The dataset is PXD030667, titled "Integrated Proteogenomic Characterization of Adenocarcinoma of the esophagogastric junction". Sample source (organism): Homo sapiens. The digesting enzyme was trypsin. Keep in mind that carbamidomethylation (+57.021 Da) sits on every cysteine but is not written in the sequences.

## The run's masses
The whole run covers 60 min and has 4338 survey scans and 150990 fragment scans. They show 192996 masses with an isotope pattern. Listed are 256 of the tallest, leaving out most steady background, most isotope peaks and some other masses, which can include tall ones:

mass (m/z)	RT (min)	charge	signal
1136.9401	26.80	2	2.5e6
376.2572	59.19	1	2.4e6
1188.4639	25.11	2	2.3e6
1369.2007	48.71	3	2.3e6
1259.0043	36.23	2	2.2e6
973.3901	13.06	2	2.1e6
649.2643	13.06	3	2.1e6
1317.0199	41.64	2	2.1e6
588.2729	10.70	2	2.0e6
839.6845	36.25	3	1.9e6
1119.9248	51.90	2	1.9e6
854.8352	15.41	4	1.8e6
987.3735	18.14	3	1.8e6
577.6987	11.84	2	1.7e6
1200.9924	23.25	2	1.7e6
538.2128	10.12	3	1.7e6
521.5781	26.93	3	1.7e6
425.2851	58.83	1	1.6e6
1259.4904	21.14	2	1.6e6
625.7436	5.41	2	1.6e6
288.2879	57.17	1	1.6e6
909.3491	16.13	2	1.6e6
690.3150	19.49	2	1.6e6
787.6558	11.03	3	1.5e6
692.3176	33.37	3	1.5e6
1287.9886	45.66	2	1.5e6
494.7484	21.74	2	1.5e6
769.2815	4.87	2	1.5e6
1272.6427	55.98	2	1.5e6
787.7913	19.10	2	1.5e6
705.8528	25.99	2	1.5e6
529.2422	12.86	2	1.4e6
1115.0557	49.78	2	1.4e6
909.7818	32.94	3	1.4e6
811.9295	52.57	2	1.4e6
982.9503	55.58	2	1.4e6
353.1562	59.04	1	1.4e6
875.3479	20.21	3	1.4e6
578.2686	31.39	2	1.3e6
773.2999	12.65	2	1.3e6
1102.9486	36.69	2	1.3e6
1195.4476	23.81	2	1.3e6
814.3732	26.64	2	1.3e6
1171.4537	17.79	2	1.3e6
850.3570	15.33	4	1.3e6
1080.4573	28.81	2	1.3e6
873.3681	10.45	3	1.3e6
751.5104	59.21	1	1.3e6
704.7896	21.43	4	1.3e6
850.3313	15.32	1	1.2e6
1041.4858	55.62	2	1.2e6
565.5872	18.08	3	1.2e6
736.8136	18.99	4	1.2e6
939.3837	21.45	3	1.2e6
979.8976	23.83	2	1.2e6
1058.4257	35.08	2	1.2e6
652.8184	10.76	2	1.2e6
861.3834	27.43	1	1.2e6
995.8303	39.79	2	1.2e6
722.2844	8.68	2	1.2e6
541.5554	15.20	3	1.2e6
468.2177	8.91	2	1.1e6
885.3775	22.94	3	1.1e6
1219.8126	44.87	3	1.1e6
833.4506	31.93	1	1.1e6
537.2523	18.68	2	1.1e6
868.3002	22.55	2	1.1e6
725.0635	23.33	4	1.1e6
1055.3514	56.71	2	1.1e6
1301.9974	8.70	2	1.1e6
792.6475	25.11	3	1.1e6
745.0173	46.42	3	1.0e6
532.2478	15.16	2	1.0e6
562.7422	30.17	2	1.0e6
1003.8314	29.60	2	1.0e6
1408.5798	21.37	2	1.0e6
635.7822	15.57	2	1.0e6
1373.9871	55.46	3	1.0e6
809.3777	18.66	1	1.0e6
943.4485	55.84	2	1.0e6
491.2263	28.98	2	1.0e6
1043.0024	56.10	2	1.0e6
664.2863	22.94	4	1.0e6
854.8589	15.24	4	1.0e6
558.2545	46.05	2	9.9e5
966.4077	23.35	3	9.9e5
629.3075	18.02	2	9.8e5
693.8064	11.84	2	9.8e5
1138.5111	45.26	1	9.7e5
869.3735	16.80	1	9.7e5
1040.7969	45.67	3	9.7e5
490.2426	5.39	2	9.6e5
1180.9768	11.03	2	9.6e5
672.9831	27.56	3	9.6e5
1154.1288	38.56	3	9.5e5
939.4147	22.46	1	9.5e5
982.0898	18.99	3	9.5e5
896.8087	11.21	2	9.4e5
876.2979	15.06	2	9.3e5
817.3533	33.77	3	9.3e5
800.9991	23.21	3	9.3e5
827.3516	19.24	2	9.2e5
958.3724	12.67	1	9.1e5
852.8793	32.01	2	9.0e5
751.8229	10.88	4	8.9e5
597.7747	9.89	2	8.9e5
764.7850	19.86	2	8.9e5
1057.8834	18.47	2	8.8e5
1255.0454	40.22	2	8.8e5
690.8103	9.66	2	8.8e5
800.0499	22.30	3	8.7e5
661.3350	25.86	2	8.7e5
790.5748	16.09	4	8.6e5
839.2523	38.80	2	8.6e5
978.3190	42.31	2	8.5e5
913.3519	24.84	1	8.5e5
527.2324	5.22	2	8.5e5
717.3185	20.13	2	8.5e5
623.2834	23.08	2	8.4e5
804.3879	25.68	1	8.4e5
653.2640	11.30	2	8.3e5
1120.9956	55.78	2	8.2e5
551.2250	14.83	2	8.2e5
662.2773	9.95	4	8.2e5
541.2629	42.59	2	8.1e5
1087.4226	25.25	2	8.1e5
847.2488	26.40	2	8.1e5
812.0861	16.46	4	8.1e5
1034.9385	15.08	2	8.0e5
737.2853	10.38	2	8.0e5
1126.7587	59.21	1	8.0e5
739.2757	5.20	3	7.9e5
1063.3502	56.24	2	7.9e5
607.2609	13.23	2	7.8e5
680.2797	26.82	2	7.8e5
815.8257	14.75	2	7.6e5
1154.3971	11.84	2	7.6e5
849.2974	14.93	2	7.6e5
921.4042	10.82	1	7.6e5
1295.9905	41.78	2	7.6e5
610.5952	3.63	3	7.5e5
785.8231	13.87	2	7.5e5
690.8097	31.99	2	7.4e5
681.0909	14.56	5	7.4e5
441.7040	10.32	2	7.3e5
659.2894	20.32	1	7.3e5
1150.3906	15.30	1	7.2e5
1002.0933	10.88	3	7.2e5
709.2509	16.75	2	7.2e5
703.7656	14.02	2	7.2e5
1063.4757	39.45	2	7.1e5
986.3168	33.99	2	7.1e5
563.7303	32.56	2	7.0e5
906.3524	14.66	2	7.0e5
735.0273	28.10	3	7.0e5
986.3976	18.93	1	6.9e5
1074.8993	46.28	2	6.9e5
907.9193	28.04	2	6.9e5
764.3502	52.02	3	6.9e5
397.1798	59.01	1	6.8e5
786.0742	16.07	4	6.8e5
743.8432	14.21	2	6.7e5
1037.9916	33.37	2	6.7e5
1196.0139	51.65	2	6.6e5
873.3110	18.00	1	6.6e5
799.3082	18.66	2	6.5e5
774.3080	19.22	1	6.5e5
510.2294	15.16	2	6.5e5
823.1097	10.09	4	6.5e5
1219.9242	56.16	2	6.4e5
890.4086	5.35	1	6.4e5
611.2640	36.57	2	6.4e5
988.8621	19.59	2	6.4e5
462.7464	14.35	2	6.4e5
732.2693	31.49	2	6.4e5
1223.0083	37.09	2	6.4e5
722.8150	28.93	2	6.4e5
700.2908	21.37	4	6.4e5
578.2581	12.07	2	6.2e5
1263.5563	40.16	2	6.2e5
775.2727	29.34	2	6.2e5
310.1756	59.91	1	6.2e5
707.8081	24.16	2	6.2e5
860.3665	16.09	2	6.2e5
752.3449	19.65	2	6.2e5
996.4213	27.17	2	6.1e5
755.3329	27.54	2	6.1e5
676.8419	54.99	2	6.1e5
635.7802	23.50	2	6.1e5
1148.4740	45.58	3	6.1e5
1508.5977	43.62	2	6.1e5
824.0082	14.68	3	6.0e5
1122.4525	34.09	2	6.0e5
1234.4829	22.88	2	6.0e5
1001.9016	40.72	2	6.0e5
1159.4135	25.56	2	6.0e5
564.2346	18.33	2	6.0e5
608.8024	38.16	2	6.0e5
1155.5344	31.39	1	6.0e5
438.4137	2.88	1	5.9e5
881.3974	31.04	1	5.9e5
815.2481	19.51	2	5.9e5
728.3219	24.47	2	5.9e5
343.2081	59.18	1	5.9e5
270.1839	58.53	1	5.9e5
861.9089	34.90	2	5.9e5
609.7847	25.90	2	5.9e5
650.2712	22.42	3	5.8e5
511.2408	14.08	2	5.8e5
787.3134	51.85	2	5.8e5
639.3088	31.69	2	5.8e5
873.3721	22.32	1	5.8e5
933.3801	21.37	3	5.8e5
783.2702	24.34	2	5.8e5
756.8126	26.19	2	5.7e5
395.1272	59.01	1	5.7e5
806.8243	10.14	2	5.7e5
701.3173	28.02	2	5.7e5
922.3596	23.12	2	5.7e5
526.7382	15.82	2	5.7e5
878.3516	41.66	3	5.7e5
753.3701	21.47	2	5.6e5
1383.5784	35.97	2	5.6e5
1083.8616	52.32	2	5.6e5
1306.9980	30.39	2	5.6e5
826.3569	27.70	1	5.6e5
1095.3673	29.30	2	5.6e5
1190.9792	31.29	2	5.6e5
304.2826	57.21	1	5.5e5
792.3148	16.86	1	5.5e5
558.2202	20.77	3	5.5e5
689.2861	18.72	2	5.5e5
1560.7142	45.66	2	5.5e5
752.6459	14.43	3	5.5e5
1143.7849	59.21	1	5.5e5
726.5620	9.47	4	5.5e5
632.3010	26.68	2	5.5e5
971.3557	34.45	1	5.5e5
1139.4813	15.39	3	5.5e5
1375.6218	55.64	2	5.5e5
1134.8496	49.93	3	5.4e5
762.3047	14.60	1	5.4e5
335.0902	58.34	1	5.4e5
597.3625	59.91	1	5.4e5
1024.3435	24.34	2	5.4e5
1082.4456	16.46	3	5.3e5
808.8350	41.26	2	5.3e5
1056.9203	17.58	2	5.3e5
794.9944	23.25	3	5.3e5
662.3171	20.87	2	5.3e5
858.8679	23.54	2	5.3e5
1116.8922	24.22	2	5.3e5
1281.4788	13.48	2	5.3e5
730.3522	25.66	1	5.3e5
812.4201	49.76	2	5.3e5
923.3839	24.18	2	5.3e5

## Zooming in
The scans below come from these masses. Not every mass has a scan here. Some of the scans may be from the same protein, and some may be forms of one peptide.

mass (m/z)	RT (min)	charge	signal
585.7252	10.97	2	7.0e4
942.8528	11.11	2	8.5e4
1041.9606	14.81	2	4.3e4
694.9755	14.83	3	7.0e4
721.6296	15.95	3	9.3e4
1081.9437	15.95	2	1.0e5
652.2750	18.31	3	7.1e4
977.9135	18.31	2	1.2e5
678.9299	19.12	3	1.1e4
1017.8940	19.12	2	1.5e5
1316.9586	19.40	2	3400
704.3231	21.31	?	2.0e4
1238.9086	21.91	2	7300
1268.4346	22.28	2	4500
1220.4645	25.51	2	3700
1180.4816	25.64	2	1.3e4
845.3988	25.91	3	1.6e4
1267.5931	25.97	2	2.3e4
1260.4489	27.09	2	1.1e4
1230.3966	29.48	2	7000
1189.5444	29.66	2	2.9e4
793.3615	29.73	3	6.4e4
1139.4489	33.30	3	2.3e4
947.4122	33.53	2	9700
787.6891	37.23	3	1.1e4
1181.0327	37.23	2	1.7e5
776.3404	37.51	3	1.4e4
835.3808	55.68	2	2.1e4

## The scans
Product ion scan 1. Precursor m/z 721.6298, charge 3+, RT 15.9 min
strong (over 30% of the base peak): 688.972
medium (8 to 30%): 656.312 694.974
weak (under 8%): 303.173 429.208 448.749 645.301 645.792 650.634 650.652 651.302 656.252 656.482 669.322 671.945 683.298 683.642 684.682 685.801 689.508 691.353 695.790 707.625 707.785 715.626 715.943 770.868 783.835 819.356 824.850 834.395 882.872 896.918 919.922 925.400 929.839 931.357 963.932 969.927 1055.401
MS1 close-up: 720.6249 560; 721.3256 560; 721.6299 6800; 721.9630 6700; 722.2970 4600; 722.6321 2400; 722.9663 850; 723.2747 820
Top candidate: KGNEAVAS[Phospho]RDLS[Phospho]ENNDQR
Reliability: about even
Protein: Golgi membrane protein 1 (GOLM1, Q8NBJ4), if the peptide is right
Annotated peaks:
303.173	y2
1055.401	y8
429.208	b4
819.356	b8-H2O
645.792	b12-H3PO4^2
688.972	parent-H3PO4^3
715.626	parent-H2O^3

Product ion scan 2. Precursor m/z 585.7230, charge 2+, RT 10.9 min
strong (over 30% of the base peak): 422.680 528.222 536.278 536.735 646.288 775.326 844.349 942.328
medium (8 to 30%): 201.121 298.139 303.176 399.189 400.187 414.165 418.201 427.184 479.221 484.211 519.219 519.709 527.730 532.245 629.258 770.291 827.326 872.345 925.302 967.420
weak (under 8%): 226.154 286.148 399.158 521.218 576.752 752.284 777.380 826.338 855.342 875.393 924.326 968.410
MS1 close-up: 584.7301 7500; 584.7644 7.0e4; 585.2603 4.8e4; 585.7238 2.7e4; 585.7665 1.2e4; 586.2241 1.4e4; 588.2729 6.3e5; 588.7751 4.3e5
Top candidate: DLS[Phospho]ENNDQR
Reliability: almost certain
Protein: Golgi membrane protein 1 (GOLM1, Q8NBJ4)
Annotated peaks:
303.176	y2
418.201	y3
532.245	y4
646.288	y5
775.326	y6
942.328	y7
286.148	y2-NH3
400.187	y3-H2O
629.258	y5-NH3
844.349	y7-H3PO4
924.326	y7-H2O
925.302	y7-NH3
422.680	y7-H3PO4^2
479.221	y8-H3PO4^2
298.139	b3-H3PO4
427.184	b4-H3PO4
770.291	b7-H3PO4
201.121	a2
536.735	parent-H3PO4^2

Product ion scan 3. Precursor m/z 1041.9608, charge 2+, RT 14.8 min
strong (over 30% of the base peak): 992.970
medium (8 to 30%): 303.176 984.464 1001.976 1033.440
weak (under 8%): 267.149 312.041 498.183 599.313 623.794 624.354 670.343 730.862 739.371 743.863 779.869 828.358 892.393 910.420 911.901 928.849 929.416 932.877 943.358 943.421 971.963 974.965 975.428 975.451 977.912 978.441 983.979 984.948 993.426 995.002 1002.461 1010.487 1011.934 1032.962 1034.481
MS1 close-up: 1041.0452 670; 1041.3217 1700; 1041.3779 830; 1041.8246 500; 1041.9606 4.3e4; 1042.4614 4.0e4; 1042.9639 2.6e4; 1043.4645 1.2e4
Top candidate: KGNEAVAS[Phospho]RDLSENNDQR
Reliability: highly likely
Protein: Golgi membrane protein 1 (GOLM1, Q8NBJ4)
Annotated peaks:
303.176	y2
975.451	y8
623.794	y10^2
892.393	y15^2
977.912	y17^2
599.313	b6
670.343	b7
739.371	b8-H3PO4
1010.487	b10-H3PO4
992.970	parent-H3PO4^2
1032.962	parent-H2O^2
1033.440	parent-NH3^2

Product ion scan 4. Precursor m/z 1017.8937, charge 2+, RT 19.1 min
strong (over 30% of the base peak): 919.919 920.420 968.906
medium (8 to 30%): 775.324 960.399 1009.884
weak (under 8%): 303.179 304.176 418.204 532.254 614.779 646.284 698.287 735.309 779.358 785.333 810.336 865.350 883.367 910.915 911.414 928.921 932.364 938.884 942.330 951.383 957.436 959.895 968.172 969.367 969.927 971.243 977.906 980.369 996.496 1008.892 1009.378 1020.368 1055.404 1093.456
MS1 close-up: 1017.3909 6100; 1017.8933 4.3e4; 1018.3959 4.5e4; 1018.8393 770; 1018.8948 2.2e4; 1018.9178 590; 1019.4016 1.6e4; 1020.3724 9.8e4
Relative to scan 2, the neutral mass is about 864.34 Da heavier. Recurring here: that scan's y2, y3, y4, y5, y6 and y7.
Top candidate: GNEAVAS[Phospho]RDLS[Phospho]ENNDQR
Reliability: almost certain
Protein: Golgi membrane protein 1 (GOLM1, Q8NBJ4)
Annotated peaks:
303.179	y2
418.204	y3
532.254	y4
646.284	y5
775.324	y6
942.330	y7
1055.404	y8
932.364	y15^2
865.350	b8
980.369	b9
1093.456	b10
957.436	y8-H3PO4
614.779	y10-H3PO4^2
698.287	y11-H3PO4^2
883.367	y15-H3PO4^2
968.906	parent-H3PO4^2
1008.892	parent-H2O^2
1009.378	parent-NH3^2
1009.884	parent-NH3^2 M+1

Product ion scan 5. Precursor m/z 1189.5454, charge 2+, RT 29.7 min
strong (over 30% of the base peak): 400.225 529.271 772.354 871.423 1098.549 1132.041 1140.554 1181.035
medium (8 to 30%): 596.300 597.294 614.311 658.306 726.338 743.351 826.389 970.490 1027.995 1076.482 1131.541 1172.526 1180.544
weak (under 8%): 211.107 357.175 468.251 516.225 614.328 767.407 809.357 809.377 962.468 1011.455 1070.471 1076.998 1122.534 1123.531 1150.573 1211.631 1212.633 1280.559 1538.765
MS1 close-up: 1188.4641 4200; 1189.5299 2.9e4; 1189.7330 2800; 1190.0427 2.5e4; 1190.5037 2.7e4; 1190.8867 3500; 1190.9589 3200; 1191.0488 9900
Top candidate: QVEKEET[Phospho]NEIQVVNEEPQR
Reliability: almost certain
Protein: Golgi membrane protein 1 (GOLM1, Q8NBJ4)
Annotated peaks:
400.225	y3
529.271	y4
658.306	y5
772.354	y6
871.423	y7
970.490	y8
1098.549	y9
1211.631	y10
1011.455	y16^2
357.175	b3
614.311	b5
743.351	b6
809.357	y13-H2O^2
962.468	y16-H3PO4^2
211.107	b2-NH3
596.300	b5-H2O
826.389	b7-H3PO4
1140.554	parent-H3PO4^2
1180.544	parent-H2O^2
1181.035	parent-NH3^2
516.225	int EKEE
1212.633	y10 M+1

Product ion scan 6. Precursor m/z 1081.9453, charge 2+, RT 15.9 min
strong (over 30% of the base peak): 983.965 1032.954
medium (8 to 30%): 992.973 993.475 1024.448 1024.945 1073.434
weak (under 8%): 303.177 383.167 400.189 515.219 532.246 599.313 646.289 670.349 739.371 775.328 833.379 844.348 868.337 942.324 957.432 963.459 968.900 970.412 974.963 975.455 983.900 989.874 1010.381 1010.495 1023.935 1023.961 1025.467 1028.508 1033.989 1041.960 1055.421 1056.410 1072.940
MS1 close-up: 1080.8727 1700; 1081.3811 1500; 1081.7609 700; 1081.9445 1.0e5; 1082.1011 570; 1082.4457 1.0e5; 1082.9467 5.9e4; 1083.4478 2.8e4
Compared with scan 3, this peptide measures about 79.97 Da heavier. Recurring here: scan 3's b6, b7 and y2. Moved by the same mass: scan 3's y8 to 1055.421.
Top candidate: KGNEAVAS[Phospho]RDLS[Phospho]ENNDQR
Reliability: almost certain
Protein: Golgi membrane protein 1 (GOLM1, Q8NBJ4)
Annotated peaks:
303.177	y2
532.246	y4
646.289	y5
775.328	y6
942.324	y7
1055.421	y8
599.313	b6
670.349	b7
400.189	y3-H2O
515.219	y4-NH3
844.348	y7-H3PO4
957.432	y8-H3PO4
968.900	y17-H3PO4^2
739.371	b8-H3PO4
1010.495	b10-H3PO4
1032.954	parent-H3PO4^2
1072.940	parent-H2O^2
1073.434	parent-NH3^2

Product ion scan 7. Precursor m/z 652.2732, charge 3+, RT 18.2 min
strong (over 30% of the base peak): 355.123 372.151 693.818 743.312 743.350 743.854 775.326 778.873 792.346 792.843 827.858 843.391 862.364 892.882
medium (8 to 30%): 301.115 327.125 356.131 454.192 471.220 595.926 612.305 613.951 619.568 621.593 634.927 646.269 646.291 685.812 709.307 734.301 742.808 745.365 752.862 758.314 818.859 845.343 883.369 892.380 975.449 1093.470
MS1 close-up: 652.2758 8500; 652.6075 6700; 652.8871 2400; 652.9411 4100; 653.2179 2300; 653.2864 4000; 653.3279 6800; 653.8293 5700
Against scan 4, this peptide measures about 79.98 Da lighter. Shared peaks include that scan's b10, y5 and y6. Shifted by that mass, divided by the ion's charge: scan 4's y7 to 862.364, y8 to 975.449, y15^2 to 892.380.
Top candidate: GNEAVAS[Phospho]RDLSENNDQR
Reliability: almost certain
Protein: Golgi membrane protein 1 (GOLM1, Q8NBJ4)
Annotated peaks:
646.291	y5
775.326	y6
862.364	y7
975.449	y8
742.808	y12^2
792.346	y13^2
827.858	y14^2
892.380	y15^2
301.115	b3
372.151	b4
471.220	b5
1093.470	b10
758.314	y6-NH3
845.343	y7-NH3
693.818	y12-H3PO4^2
734.301	y12-NH3^2
743.350	y13-H3PO4^2
778.873	y14-H3PO4^2
818.859	y14-H2O^2
843.391	y15-H3PO4^2
883.369	y15-H2O^2
355.123	b4-NH3
454.192	b5-NH3
646.269	parent-H2O^3
792.843	y13^2 M+1
892.882	y15^2 M+1

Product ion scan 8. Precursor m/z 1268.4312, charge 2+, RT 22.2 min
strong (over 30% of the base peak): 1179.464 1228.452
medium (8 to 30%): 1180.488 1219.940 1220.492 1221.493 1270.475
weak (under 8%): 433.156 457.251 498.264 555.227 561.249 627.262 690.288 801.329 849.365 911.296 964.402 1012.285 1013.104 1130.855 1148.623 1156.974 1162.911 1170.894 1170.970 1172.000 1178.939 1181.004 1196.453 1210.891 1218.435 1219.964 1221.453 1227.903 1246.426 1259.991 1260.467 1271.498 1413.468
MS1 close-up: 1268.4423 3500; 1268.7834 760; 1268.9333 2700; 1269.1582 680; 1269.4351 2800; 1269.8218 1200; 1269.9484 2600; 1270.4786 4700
Top candidate: LRGEDDY[Phospho]NM[Oxidation]DENEAES[Phospho]ETDK
Reliability: about even
Other possibilities: LRGEDDY[Phospho]NM[Oxidation]DENEAESET[Phospho]DK [less likely]; LRGEDDYNM[Oxidation]DENEAES[Phospho]ET[Phospho]DK [less likely]
These differ only in where the modification sits.
Protein: Golgi membrane protein 1 (GOLM1, Q8NBJ4), if the peptide is right
Annotated peaks, taking the likeliest candidate:
561.249	y5-H3PO4
690.288	y6-H3PO4
1162.911	y19-H3PO4^2

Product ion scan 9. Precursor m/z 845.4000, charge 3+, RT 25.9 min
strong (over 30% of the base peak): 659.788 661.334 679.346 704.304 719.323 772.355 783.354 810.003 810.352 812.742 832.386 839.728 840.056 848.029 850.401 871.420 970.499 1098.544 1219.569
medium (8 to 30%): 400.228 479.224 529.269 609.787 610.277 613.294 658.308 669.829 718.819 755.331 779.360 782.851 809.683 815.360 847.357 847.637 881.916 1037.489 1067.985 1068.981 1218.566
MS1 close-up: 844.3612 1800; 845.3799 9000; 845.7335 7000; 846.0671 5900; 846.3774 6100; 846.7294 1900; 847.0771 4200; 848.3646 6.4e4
Against scan 5, the neutral mass is about 156.10 Da heavier. Shared peaks include scan 5's y3, y4, y5, y6, y7, y8 and y9.
Top candidate: RQVEKEET[Phospho]NEIQVVNEEPQR
Reliability: highly likely
Protein: Golgi membrane protein 1 (GOLM1, Q8NBJ4)
Annotated peaks:
400.228	y3
529.269	y4
658.308	y5
772.355	y6
871.420	y7
970.499	y8
1098.544	y9
718.819	b11^2
782.851	b12^2
832.386	b13^2
881.916	b14^2
1067.985	b17^2
755.331	y6-NH3
613.294	b10-H3PO4^2
669.829	b11-H3PO4^2
812.742	parent-H3PO4^3
839.728	parent-NH3^3
719.323	b11^2 M+1
783.354	b12^2 M+1
840.056	parent-NH3^3 M+1

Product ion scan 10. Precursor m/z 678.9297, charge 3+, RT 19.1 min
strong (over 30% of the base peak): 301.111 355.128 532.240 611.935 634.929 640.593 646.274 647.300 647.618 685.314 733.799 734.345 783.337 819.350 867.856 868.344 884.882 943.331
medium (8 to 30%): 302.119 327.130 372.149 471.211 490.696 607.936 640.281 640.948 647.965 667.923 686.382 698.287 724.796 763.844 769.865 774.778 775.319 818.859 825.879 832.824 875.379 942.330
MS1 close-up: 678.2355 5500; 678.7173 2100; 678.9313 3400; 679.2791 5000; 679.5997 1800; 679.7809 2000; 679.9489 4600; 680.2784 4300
Relative to scan 7, this peptide measures about 79.97 Da heavier. The peaks in common include scan 7's b3, b4, b5 and y6. Shifted by that mass, divided by the ion's charge: that scan's y7 to 942.330, y14^2 to 867.856.
Top candidate: GNEAVAS[Phospho]RDLS[Phospho]ENNDQR
Reliability: almost certain
Protein: Golgi membrane protein 1 (GOLM1, Q8NBJ4)
Annotated peaks:
532.240	y4
775.319	y6
942.330	y7
867.856	y14^2
301.111	b3
372.149	b4
471.211	b5
490.696	b9^2
698.287	y11-H3PO4^2
733.799	y12-H3PO4^2
783.337	y13-H3PO4^2
818.859	y14-H3PO4^2
355.128	b4-NH3
646.274	parent-H3PO4^3

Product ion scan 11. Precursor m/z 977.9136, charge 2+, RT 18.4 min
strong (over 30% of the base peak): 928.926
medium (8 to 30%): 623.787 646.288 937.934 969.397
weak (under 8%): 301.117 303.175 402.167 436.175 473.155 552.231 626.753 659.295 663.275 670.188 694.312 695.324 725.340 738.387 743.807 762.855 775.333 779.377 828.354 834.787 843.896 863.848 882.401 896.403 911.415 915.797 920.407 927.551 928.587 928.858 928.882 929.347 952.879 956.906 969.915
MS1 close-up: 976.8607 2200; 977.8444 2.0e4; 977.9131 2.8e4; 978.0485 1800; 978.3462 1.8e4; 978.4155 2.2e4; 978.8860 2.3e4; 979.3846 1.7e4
Same neutral mass as scan 7, at another charge and at about the same time. The peaks in common include scan 7's b3, y5 and y6.
Top candidate: GNEAVAS[Phospho]RDLSENNDQR
Reliability: highly likely
Other possibilities: GNEAVASRDLS[Phospho]ENNDQR [less likely]
These differ only in where the modification sits.
Protein: Golgi membrane protein 1 (GOLM1, Q8NBJ4)
Annotated peaks, taking the likeliest candidate:
303.175	y2
646.288	y5
775.333	y6
623.787	y10^2
301.117	b3
882.401	b9-H3PO4
928.926	parent-H3PO4^2
969.397	parent-NH3^2

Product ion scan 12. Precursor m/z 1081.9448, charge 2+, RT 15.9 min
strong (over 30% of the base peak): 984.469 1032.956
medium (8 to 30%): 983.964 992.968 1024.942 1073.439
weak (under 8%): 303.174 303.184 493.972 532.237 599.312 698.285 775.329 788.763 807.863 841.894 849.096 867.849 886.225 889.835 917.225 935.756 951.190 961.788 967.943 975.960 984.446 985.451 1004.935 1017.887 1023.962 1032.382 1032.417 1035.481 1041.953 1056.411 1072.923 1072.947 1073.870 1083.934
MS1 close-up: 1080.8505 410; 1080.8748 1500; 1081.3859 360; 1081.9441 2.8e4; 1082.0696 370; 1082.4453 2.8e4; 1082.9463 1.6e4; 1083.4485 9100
The same precursor as scan 6 and at about the same time. Shared peaks include scan 6's b6, y2, y4 and y6.
Top candidate: KGNEAVAS[Phospho]RDLS[Phospho]ENNDQR
Reliability: highly likely
Protein: Golgi membrane protein 1 (GOLM1, Q8NBJ4)
Annotated peaks:
303.174	y2
532.237	y4
775.329	y6
867.849	y14^2
1017.887	y17^2
599.312	b6
698.285	y11-H3PO4^2
1032.956	parent-H3PO4^2
1072.947	parent-H2O^2
1073.439	parent-NH3^2

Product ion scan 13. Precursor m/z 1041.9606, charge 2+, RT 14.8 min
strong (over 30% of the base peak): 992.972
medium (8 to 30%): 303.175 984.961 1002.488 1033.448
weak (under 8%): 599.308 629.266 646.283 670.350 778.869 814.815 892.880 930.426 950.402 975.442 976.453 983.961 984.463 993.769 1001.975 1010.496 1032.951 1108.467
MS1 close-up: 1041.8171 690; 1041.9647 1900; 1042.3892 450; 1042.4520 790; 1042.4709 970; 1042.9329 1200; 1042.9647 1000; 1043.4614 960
The same precursor as scan 3 and at about the same time. Recurring here: that scan's b6, b7, y2 and y8.
Top candidate: KGNEAVAS[Phospho]RDLSENNDQR
Reliability: highly likely
Protein: Golgi membrane protein 1 (GOLM1, Q8NBJ4)
Annotated peaks:
303.175	y2
646.283	y5
975.442	y8
599.308	b6
670.350	b7
1108.467	b10
778.869	y14-H3PO4^2
1010.496	b10-H3PO4
992.972	parent-H3PO4^2
1032.951	parent-H2O^2
1033.448	parent-NH3^2

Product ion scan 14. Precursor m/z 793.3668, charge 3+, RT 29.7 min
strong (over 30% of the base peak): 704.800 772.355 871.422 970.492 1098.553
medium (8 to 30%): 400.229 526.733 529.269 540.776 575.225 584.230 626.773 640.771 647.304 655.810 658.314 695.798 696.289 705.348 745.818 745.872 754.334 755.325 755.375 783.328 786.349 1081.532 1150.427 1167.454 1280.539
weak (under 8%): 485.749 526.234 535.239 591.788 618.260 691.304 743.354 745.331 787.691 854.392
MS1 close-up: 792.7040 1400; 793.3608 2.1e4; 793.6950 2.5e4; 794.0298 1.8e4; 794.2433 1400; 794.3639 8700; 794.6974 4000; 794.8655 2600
Same neutral mass as scan 5, in a different charge state and at about the same time. Shared peaks include that scan's b6, y3, y4, y5, y6, y7, y8 and y9.
Top candidate: QVEKEET[Phospho]NEIQVVNEEPQR
Reliability: almost certain
Protein: Golgi membrane protein 1 (GOLM1, Q8NBJ4)
Annotated peaks:
400.229	y3
529.269	y4
658.314	y5
772.355	y6
871.422	y7
970.492	y8
485.749	y8^2
1098.553	y9
743.354	b6
1167.454	b9
584.230	b9^2
1280.539	b10
640.771	b10^2
704.800	b11^2
754.334	b12^2
755.325	y6-NH3
854.392	y7-NH3
1081.532	y9-NH3
540.776	y9-H2O^2
1150.427	b9-NH3
535.239	b9-H3PO4^2
575.225	b9-H2O^2
591.788	b10-H3PO4^2
655.810	b11-H3PO4^2
695.798	b11-H2O^2
696.289	b11-NH3^2
705.348	b12-H3PO4^2
745.331	b12-H2O^2
745.818	b12-NH3^2
787.691	parent-NH3^3

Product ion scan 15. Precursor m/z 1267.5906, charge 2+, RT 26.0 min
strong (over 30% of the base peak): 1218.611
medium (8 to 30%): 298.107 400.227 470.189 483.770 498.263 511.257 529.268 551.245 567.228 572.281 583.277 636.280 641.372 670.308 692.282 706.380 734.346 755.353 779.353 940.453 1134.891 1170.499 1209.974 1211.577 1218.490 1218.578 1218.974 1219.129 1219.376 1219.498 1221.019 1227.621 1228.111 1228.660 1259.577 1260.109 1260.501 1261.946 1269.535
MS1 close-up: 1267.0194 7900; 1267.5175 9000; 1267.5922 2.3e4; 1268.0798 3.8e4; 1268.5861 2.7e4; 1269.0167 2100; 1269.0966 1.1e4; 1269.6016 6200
Top candidate: RQVEKEET[Phospho]NEIQVVNEEPQR
Reliability: about even
Protein: Golgi membrane protein 1 (GOLM1, Q8NBJ4), if the peptide is right
Annotated peaks:
400.227	y3
529.268	y4
641.372	b5
511.257	y4-H2O
1218.611	parent-H3PO4^2
470.189	int NEEP

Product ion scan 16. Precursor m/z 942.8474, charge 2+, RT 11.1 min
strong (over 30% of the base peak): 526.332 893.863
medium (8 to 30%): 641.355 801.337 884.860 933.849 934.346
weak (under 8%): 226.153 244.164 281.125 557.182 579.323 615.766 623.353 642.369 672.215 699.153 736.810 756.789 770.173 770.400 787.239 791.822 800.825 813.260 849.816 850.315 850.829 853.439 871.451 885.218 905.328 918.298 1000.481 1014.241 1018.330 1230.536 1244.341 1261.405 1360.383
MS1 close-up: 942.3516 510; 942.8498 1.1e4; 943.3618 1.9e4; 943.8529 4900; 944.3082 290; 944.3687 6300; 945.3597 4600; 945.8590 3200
Top candidate: EKS[Phospho]SCDETESDYEPK as its M+1 isotope
Reliability: less likely
Other possibilities: EKSS[Phospho]CDETESDYEPK as its M+1 isotope [less likely]
These differ only in where the modification sits.
Protein: Chromodomain-helicase-DNA-binding protein 1 (CHD1, O14646), if the peptide is right
Annotated peaks, taking the likeliest candidate:
244.164	y2
672.215	b5
787.239	b6
226.153	y2-H2O
933.849	parent-NH3^2
934.346	parent-NH3^2 M+1

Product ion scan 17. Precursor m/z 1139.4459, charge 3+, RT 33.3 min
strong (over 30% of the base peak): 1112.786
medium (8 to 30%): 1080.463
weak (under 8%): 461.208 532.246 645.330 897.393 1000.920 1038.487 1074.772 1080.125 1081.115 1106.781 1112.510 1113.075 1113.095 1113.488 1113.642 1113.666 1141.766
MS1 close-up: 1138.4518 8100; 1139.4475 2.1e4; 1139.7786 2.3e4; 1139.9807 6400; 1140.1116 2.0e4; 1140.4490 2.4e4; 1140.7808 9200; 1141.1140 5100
Top candidate: LRGEDDYNMDENEAES[Phospho]ET[Phospho]DKQAALAGNDR
Reliability: less likely
Other possibilities: LRGEDDY[Phospho]NMDENEAES[Phospho]ETDKQAALAGNDR [less likely]; LRGEDDY[Phospho]NMDENEAESET[Phospho]DKQAALAGNDR [less likely]
These differ only in where the modification sits.
Protein: Golgi membrane protein 1 (GOLM1, Q8NBJ4), if the peptide is right
Annotated peaks, taking the likeliest candidate:
461.208	y4
532.246	y5
645.330	y6
1106.781	parent-H3PO4^3

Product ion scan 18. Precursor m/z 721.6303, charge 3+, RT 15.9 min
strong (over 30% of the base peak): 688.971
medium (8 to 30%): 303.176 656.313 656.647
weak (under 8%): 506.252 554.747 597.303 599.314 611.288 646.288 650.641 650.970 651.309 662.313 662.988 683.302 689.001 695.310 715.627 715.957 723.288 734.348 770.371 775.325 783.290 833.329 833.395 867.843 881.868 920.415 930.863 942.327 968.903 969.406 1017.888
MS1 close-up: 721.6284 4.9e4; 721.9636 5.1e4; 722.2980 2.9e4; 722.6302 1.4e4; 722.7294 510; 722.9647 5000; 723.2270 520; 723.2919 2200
The same neutral mass as scan 12, in a different charge state and at about the same time. Recurring here: scan 12's b6, y2, y6, y14^2 and y17^2.
Top candidate: KGNEAVAS[Phospho]RDLS[Phospho]ENNDQR
Reliability: highly likely
Protein: Golgi membrane protein 1 (GOLM1, Q8NBJ4)
Annotated peaks:
303.176	y2
646.288	y5
775.325	y6
942.327	y7
867.843	y14^2
1017.888	y17^2
599.314	b6
554.747	b10^2
611.288	b11^2
930.863	b16^2
968.903	y17-H3PO4^2
881.868	b16-H3PO4^2
688.971	parent-H3PO4^3
715.627	parent-H2O^3
715.957	parent-NH3^3
969.406	y17-H3PO4^2 M+1

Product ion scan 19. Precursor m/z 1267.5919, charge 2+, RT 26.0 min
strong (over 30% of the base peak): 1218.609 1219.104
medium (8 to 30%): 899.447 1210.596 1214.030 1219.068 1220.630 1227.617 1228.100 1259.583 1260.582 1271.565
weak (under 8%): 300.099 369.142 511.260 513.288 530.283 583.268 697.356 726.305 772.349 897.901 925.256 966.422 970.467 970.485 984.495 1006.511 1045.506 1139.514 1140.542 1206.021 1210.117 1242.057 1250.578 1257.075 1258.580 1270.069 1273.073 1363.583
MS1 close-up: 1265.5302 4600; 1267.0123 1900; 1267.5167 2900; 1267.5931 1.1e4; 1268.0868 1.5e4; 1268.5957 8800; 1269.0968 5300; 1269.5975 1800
Against scan 14, the neutral mass is about 156.09 Da heavier. Shared peaks include scan 14's y6 and y8. Moved by the same mass: that scan's b6 to 899.447 (b7 here).
Top candidate: RQVEKEET[Phospho]NEIQVVNEEPQR
Reliability: about even
Protein: Golgi membrane protein 1 (GOLM1, Q8NBJ4), if the peptide is right
Annotated peaks:
772.349	y6
970.485	y8
899.447	b7
511.260	y4-H2O
1140.542	y19-H3PO4^2
1218.609	parent-H3PO4^2
1258.580	parent-H2O^2
1219.104	parent-H3PO4^2 M+1

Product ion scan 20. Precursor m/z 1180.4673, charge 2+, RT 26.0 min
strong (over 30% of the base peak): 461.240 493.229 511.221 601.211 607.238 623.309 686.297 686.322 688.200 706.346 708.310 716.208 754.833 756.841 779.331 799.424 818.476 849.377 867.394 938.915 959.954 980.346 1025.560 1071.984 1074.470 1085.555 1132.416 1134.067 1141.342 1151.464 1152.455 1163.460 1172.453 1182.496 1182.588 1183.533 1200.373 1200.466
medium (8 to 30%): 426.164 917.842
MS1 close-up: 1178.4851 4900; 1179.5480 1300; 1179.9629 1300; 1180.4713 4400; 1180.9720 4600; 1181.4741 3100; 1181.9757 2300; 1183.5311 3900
Top candidate: LRGEDDYNMDENEAESETDK
Reliability: more likely than not
Protein: Golgi membrane protein 1 (GOLM1, Q8NBJ4), if the peptide is right
Annotated peaks:
708.310	y6
779.331	y7
1151.464	y10
686.322	b6
849.377	b7

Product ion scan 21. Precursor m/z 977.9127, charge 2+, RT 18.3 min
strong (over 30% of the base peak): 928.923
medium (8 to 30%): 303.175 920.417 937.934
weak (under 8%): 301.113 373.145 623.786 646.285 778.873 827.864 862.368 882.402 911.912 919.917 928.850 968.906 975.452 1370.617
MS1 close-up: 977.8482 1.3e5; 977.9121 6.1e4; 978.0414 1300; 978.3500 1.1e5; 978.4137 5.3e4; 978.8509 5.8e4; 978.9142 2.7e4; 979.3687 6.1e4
The same precursor as scan 11 and at about the same time. The peaks in common include scan 11's b3, y2, y5 and y10^2.
Top candidate: GNEAVAS[Phospho]RDLSENNDQR
Reliability: highly likely
Protein: Golgi membrane protein 1 (GOLM1, Q8NBJ4)
Annotated peaks:
303.175	y2
646.285	y5
862.368	y7
975.452	y8
623.786	y10^2
827.864	y14^2
301.113	b3
778.873	y14-H3PO4^2
882.402	b9-H3PO4
928.923	parent-H3PO4^2
968.906	parent-H2O^2

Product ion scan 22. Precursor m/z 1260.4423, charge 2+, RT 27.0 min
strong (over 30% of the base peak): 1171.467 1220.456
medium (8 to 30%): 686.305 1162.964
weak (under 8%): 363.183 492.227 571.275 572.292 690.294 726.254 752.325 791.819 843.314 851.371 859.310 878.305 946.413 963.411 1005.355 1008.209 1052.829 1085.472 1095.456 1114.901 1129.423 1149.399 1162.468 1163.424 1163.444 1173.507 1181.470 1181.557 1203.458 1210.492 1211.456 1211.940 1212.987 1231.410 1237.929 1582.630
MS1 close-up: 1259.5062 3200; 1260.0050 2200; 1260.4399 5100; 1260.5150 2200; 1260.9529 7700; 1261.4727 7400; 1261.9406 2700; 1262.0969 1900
Top candidate: LRGEDDY[Phospho]NMDENEAES[Phospho]ETDK
Reliability: highly likely
Protein: Golgi membrane protein 1 (GOLM1, Q8NBJ4)
Annotated peaks:
363.183	y3
492.227	y4
859.310	y7
1231.410	y10
571.275	b5
686.305	b6
690.294	y6-H3PO4
1211.456	parent-H3PO4^2

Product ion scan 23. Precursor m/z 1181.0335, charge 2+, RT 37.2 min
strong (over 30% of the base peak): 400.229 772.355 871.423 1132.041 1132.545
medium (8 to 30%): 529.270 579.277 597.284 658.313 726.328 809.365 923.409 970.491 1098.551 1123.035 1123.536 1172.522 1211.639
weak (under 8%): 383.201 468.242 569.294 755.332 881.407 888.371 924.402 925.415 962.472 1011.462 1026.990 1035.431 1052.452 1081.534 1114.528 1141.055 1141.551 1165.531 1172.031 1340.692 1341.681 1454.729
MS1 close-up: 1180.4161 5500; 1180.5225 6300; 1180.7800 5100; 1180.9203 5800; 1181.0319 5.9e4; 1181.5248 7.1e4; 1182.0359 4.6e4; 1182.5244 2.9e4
Relative to scan 5, the neutral mass is about 17.02 Da lighter. Shared peaks include scan 5's y4, y5, y6, y7, y8, y9, y10 and y16^2. Moved by the same mass: that scan's b5 to 597.284, b6 to 726.328.
Top candidate: [Gln->pyro-Glu]-QVEKEET[Phospho]NEIQVVNEEPQR
Reliability: almost certain
Protein: Golgi membrane protein 1 (GOLM1, Q8NBJ4)
Annotated peaks:
400.229	y3
529.270	y4
658.313	y5
772.355	y6
871.423	y7
970.491	y8
1098.551	y9
1211.639	y10
1454.729	y12
1011.462	y16^2
468.242	b4
597.284	b5
726.328	b6
383.201	y3-NH3
755.332	y6-NH3
1081.534	y9-NH3
962.472	y16-H3PO4^2
1026.990	y17-H3PO4^2
579.277	b5-H2O
809.365	b7-H3PO4
923.409	b8-H3PO4
1052.452	b9-H3PO4
1165.531	b10-H3PO4
569.294	a5
1132.041	parent-H3PO4^2
1172.031	parent-H2O^2
1172.522	parent-NH3^2
1132.545	parent-H3PO4^2 M+1

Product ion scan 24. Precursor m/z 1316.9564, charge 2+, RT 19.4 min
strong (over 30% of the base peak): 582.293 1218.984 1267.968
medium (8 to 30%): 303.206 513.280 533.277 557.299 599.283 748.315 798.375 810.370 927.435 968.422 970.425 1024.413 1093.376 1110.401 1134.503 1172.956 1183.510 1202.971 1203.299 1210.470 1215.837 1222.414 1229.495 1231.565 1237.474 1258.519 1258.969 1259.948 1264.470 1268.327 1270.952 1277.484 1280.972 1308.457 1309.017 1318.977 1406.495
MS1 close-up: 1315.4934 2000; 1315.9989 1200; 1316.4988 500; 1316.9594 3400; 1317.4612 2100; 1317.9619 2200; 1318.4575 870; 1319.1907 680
Top candidate: RQIDS[Phospho]S[Phospho]EEDDDEEDYDNDKR
Reliability: about even
Other possibilities: RQIDS[Phospho]SEEDDDEEDY[Phospho]DNDKR [less likely]
These differ only in where the modification sits.
Protein: Chromodomain-helicase-DNA-binding protein 1 (CHD1, O14646), if the peptide is right
Annotated peaks, taking the likeliest candidate:
810.370	y6
513.280	b4
582.293	b5-H3PO4
1267.968	parent-H3PO4^2
1308.457	parent-NH3^2

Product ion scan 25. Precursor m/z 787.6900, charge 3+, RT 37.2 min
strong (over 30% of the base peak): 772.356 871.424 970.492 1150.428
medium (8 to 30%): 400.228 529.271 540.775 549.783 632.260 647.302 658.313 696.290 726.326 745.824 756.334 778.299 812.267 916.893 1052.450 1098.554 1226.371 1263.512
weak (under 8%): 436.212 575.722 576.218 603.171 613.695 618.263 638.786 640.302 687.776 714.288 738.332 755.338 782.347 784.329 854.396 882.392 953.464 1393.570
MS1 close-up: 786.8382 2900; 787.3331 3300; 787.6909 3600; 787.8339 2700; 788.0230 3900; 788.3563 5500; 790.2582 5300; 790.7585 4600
Same neutral mass as scan 23, at another charge and at about the same time. Shared peaks include scan 23's b6, y3, y4, y5, y6, y7, y8 and y9.
Top candidate: [Gln->pyro-Glu]-QVEKEET[Phospho]NEIQVVNEEPQR
Reliability: almost certain
Protein: Golgi membrane protein 1 (GOLM1, Q8NBJ4)
Annotated peaks:
400.228	y3
529.271	y4
658.313	y5
772.356	y6
871.424	y7
436.212	y7^2
970.492	y8
1098.554	y9
549.783	y9^2
726.326	b6
1150.428	b9
575.722	b9^2
1263.512	b10
632.260	b10^2
696.290	b11^2
745.824	b12^2
916.893	b15^2
640.302	y5-H2O
755.338	y6-NH3
854.396	y7-NH3
953.464	y8-NH3
540.775	y9-H2O^2
1052.450	b9-H3PO4
647.302	b11-H3PO4^2
687.776	b11-NH3^2

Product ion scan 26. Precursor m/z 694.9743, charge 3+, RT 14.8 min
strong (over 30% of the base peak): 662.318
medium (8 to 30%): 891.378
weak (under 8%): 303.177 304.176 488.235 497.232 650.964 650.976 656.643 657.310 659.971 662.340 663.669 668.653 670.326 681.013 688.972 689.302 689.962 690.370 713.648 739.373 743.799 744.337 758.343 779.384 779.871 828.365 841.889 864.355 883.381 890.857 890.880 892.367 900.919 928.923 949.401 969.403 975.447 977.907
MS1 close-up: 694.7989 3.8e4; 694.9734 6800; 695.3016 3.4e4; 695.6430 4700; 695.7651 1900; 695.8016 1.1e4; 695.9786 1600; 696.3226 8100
The same neutral mass as scan 3, in a different charge state and at about the same time. Shared peaks include that scan's y2, y8 and y17^2.
Top candidate: KGNEAVAS[Phospho]RDLSENNDQR
Reliability: more likely than not
Other possibilities: KGNEAVASRDLS[Phospho]ENNDQR [less likely]
These differ only in where the modification sits.
Protein: Golgi membrane protein 1 (GOLM1, Q8NBJ4)
Annotated peaks, taking the likeliest candidate:
303.177	y2
975.447	y8
488.235	y8^2
892.367	y15^2
949.401	y16^2
977.907	y17^2
497.232	b9^2
890.880	b16^2
883.381	y15-H2O^2
928.923	y17-H3PO4^2
969.403	y17-NH3^2
739.373	b8-H3PO4
670.326	b13-H3PO4^2
841.889	b16-H3PO4^2
662.318	parent-H3PO4^3
688.972	parent-H2O^3
689.302	parent-NH3^3
891.378	b16^2 M+1

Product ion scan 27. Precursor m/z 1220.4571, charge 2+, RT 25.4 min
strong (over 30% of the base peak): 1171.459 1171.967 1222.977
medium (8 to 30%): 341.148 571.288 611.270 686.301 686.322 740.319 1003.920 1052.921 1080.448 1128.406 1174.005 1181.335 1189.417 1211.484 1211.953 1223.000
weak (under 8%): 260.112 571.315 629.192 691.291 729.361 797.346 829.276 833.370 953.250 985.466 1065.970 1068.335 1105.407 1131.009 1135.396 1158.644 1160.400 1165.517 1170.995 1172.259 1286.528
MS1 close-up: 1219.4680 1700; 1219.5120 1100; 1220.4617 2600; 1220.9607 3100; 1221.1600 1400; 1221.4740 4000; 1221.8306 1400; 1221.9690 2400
Top candidate: LRGEDDYNMDENEAES[Phospho]ETDK
Reliability: less likely
Other possibilities: LRGEDDYNMDENEAESET[Phospho]DK [less likely]; LRGEDDY[Phospho]NMDENEAESETDK [less likely]
These differ only in where the modification sits.
Protein: Golgi membrane protein 1 (GOLM1, Q8NBJ4), if the peptide is right
Annotated peaks, taking the likeliest candidate:
571.288	b5
686.301	b6
1171.459	parent-H3PO4^2
1211.953	parent-NH3^2
1171.967	parent-H3PO4^2 M+1

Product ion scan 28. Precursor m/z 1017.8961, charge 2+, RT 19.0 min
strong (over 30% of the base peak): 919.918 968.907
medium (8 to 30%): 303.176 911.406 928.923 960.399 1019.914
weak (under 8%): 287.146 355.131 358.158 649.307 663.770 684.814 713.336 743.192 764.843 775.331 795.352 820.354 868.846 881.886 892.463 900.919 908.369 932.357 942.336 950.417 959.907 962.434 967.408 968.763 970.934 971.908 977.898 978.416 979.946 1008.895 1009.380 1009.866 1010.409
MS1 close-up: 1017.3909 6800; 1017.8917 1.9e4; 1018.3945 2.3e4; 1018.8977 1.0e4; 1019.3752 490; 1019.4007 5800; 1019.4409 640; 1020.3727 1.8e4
Same precursor as scan 4 and at about the same time. Shared peaks include scan 4's y2, y6, y7 and y15^2.
Top candidate: GNEAVAS[Phospho]RDLS[Phospho]ENNDQR
Reliability: highly likely
Protein: Golgi membrane protein 1 (GOLM1, Q8NBJ4)
Annotated peaks:
303.176	y2
775.331	y6
942.336	y7
663.770	y10^2
932.357	y15^2
968.907	parent-H3PO4^2
1008.895	parent-H2O^2
1009.380	parent-NH3^2

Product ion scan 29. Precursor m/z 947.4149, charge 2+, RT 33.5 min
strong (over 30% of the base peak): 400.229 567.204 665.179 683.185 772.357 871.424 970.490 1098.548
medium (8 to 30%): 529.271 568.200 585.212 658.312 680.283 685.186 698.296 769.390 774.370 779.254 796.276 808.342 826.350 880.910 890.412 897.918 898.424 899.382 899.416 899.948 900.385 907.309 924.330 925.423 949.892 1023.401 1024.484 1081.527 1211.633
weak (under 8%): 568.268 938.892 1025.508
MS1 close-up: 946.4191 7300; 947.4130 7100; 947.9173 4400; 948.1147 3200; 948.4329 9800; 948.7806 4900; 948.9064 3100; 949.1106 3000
Relative to scan 5, this peptide measures about 484.26 Da lighter. Shared peaks include that scan's y3, y4, y5, y6, y7, y8, y9 and y10.
Top candidate: EET[Phospho]NEIQVVNEEPQR
Reliability: almost certain
Protein: Golgi membrane protein 1 (GOLM1, Q8NBJ4)
Annotated peaks:
400.229	y3
529.271	y4
658.312	y5
772.357	y6
871.424	y7
970.490	y8
1098.548	y9
1211.633	y10
683.185	b5
796.276	b6
924.330	b7
1023.401	b8
1081.527	y9-NH3
585.212	b5-H3PO4
665.179	b5-H2O
698.296	b6-H3PO4
779.254	b6-NH3
826.350	b7-H3PO4
907.309	b7-NH3
925.423	b8-H3PO4
1024.484	b9-H3PO4
898.424	parent-H3PO4^2
938.892	parent-NH3^2

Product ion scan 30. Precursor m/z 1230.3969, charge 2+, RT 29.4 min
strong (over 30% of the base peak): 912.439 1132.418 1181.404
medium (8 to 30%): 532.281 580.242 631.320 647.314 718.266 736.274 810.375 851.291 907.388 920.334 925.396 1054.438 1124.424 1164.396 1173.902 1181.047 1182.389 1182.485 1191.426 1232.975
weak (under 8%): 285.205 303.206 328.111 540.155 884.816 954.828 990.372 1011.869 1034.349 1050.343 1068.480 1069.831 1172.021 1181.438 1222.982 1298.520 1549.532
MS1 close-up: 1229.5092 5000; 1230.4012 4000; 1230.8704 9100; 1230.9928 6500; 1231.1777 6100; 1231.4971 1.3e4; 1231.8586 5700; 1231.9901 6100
Top candidate: [Gln->pyro-Glu]-QIDS[Phospho]S[Phospho]EEDDDEEDYDNDKR
Reliability: highly likely
Protein: Chromodomain-helicase-DNA-binding protein 1 (CHD1, O14646)
Annotated peaks:
532.281	y4
647.314	y5
810.375	y6
925.396	y7
1054.438	y8
1298.520	y10
285.205	y2-H2O
907.388	y7-H2O
884.816	y14-H2O^2
1181.404	parent-H3PO4^2

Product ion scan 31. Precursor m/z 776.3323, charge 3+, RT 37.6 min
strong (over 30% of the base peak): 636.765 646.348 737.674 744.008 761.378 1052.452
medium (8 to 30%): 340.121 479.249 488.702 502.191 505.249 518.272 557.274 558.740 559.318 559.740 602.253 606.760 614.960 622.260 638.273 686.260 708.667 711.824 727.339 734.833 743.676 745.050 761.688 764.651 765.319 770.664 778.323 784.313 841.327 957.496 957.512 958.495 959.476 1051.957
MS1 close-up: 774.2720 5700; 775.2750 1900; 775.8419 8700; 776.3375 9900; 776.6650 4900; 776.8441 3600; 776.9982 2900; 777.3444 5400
Top candidate: SHDFYSHELSS[Phospho]PVDSPSSLR
Reliability: highly likely
Protein: Mitogen-activated protein kinase kinase kinase 1 (MAP3K1, Q13233)
Annotated peaks:
559.318	y5
646.348	y6
761.378	y7
957.496	y9
479.249	y9^2
727.339	y13^2
1051.957	y18^2
340.121	b3
502.191	b8^2
558.740	b9^2
602.253	b10^2
841.327	b14^2
557.274	y11-H3PO4^2
636.765	b11-H3PO4^2
734.833	b13-H3PO4^2
743.676	parent-H3PO4^3
770.664	parent-NH3^3
744.008	parent-H3PO4^3 M+1
1052.452	y18^2 M+1

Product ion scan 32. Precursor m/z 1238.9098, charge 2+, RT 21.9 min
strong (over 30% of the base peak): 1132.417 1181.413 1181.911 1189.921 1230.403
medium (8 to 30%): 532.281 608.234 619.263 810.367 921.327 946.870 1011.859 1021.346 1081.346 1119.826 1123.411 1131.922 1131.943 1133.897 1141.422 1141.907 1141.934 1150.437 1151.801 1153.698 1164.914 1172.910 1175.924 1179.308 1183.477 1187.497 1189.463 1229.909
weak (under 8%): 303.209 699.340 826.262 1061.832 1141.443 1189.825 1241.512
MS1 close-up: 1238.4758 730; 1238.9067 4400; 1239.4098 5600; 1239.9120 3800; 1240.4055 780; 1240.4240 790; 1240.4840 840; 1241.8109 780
Top candidate: QIDS[Phospho]S[Phospho]EEDDDEEDYDNDKR
Reliability: highly likely
Protein: Chromodomain-helicase-DNA-binding protein 1 (CHD1, O14646)
Annotated peaks:
303.209	y2
532.281	y4
810.367	y6
1183.477	y9
1179.308	b9
1081.346	b9-H3PO4
1189.921	parent-H3PO4^2
1229.909	parent-H2O^2
1230.403	parent-NH3^2

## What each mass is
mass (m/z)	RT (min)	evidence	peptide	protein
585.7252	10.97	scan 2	DLS[Phospho]ENNDQR	GOLM1
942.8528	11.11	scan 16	EKS[Phospho]SCDETESDYEPK as its M+1 isotope (only a guess)	CHD1, if the peptide is right
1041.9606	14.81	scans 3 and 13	KGNEAVAS[Phospho]RDLSENNDQR	GOLM1
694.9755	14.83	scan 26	KGNEAVAS[Phospho]RDLSENNDQR (site uncertain)	GOLM1
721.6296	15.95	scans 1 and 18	KGNEAVAS[Phospho]RDLS[Phospho]ENNDQR	GOLM1
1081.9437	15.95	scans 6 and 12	KGNEAVAS[Phospho]RDLS[Phospho]ENNDQR	GOLM1
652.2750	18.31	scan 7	GNEAVAS[Phospho]RDLSENNDQR	GOLM1
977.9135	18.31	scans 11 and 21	GNEAVAS[Phospho]RDLSENNDQR	GOLM1
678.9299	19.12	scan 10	GNEAVAS[Phospho]RDLS[Phospho]ENNDQR	GOLM1
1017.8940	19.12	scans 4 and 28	GNEAVAS[Phospho]RDLS[Phospho]ENNDQR	GOLM1
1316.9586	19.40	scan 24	RQIDS[Phospho]S[Phospho]EEDDDEEDYDNDKR (only a guess)	CHD1, if the peptide is right
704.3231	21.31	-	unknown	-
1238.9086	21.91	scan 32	QIDS[Phospho]S[Phospho]EEDDDEEDYDNDKR	CHD1
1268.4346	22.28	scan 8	LRGEDDY[Phospho]NM[Oxidation]DENEAES[Phospho]ETDK (only a guess)	GOLM1, if the peptide is right
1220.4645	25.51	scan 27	LRGEDDYNMDENEAES[Phospho]ETDK (only a guess)	GOLM1, if the peptide is right
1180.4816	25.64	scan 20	LRGEDDYNMDENEAESETDK (uncertain)	GOLM1, if the peptide is right
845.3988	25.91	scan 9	RQVEKEET[Phospho]NEIQVVNEEPQR	GOLM1
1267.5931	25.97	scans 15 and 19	RQVEKEET[Phospho]NEIQVVNEEPQR (uncertain)	GOLM1, if the peptide is right
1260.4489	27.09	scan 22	LRGEDDY[Phospho]NMDENEAES[Phospho]ETDK	GOLM1
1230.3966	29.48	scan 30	[Gln->pyro-Glu]-QIDS[Phospho]S[Phospho]EEDDDEEDYDNDKR	CHD1
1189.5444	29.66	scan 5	QVEKEET[Phospho]NEIQVVNEEPQR	GOLM1
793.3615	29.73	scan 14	QVEKEET[Phospho]NEIQVVNEEPQR	GOLM1
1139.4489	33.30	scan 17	LRGEDDYNMDENEAES[Phospho]ET[Phospho]DKQAALAGNDR (only a guess)	GOLM1, if the peptide is right
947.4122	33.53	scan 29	EET[Phospho]NEIQVVNEEPQR	GOLM1
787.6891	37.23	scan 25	[Gln->pyro-Glu]-QVEKEET[Phospho]NEIQVVNEEPQR	GOLM1
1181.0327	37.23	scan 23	[Gln->pyro-Glu]-QVEKEET[Phospho]NEIQVVNEEPQR	GOLM1
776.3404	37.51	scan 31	SHDFYSHELSS[Phospho]PVDSPSSLR	MAP3K1
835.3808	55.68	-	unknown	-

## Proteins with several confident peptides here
- Scans 2, 3, 4, 5, 6, 7, 9, 10, 11, 12, 13, 14, 18, 21, 22, 23, 25, 26, 28 and 29: 7 peptides of Golgi membrane protein 1 (GOLM1, Q8NBJ4). These scans cover residues 180-197, 248-267 and 345-364 of its 401 residues. Scans 1, 8, 15, 17, 19, 20 and 27 may belong here too.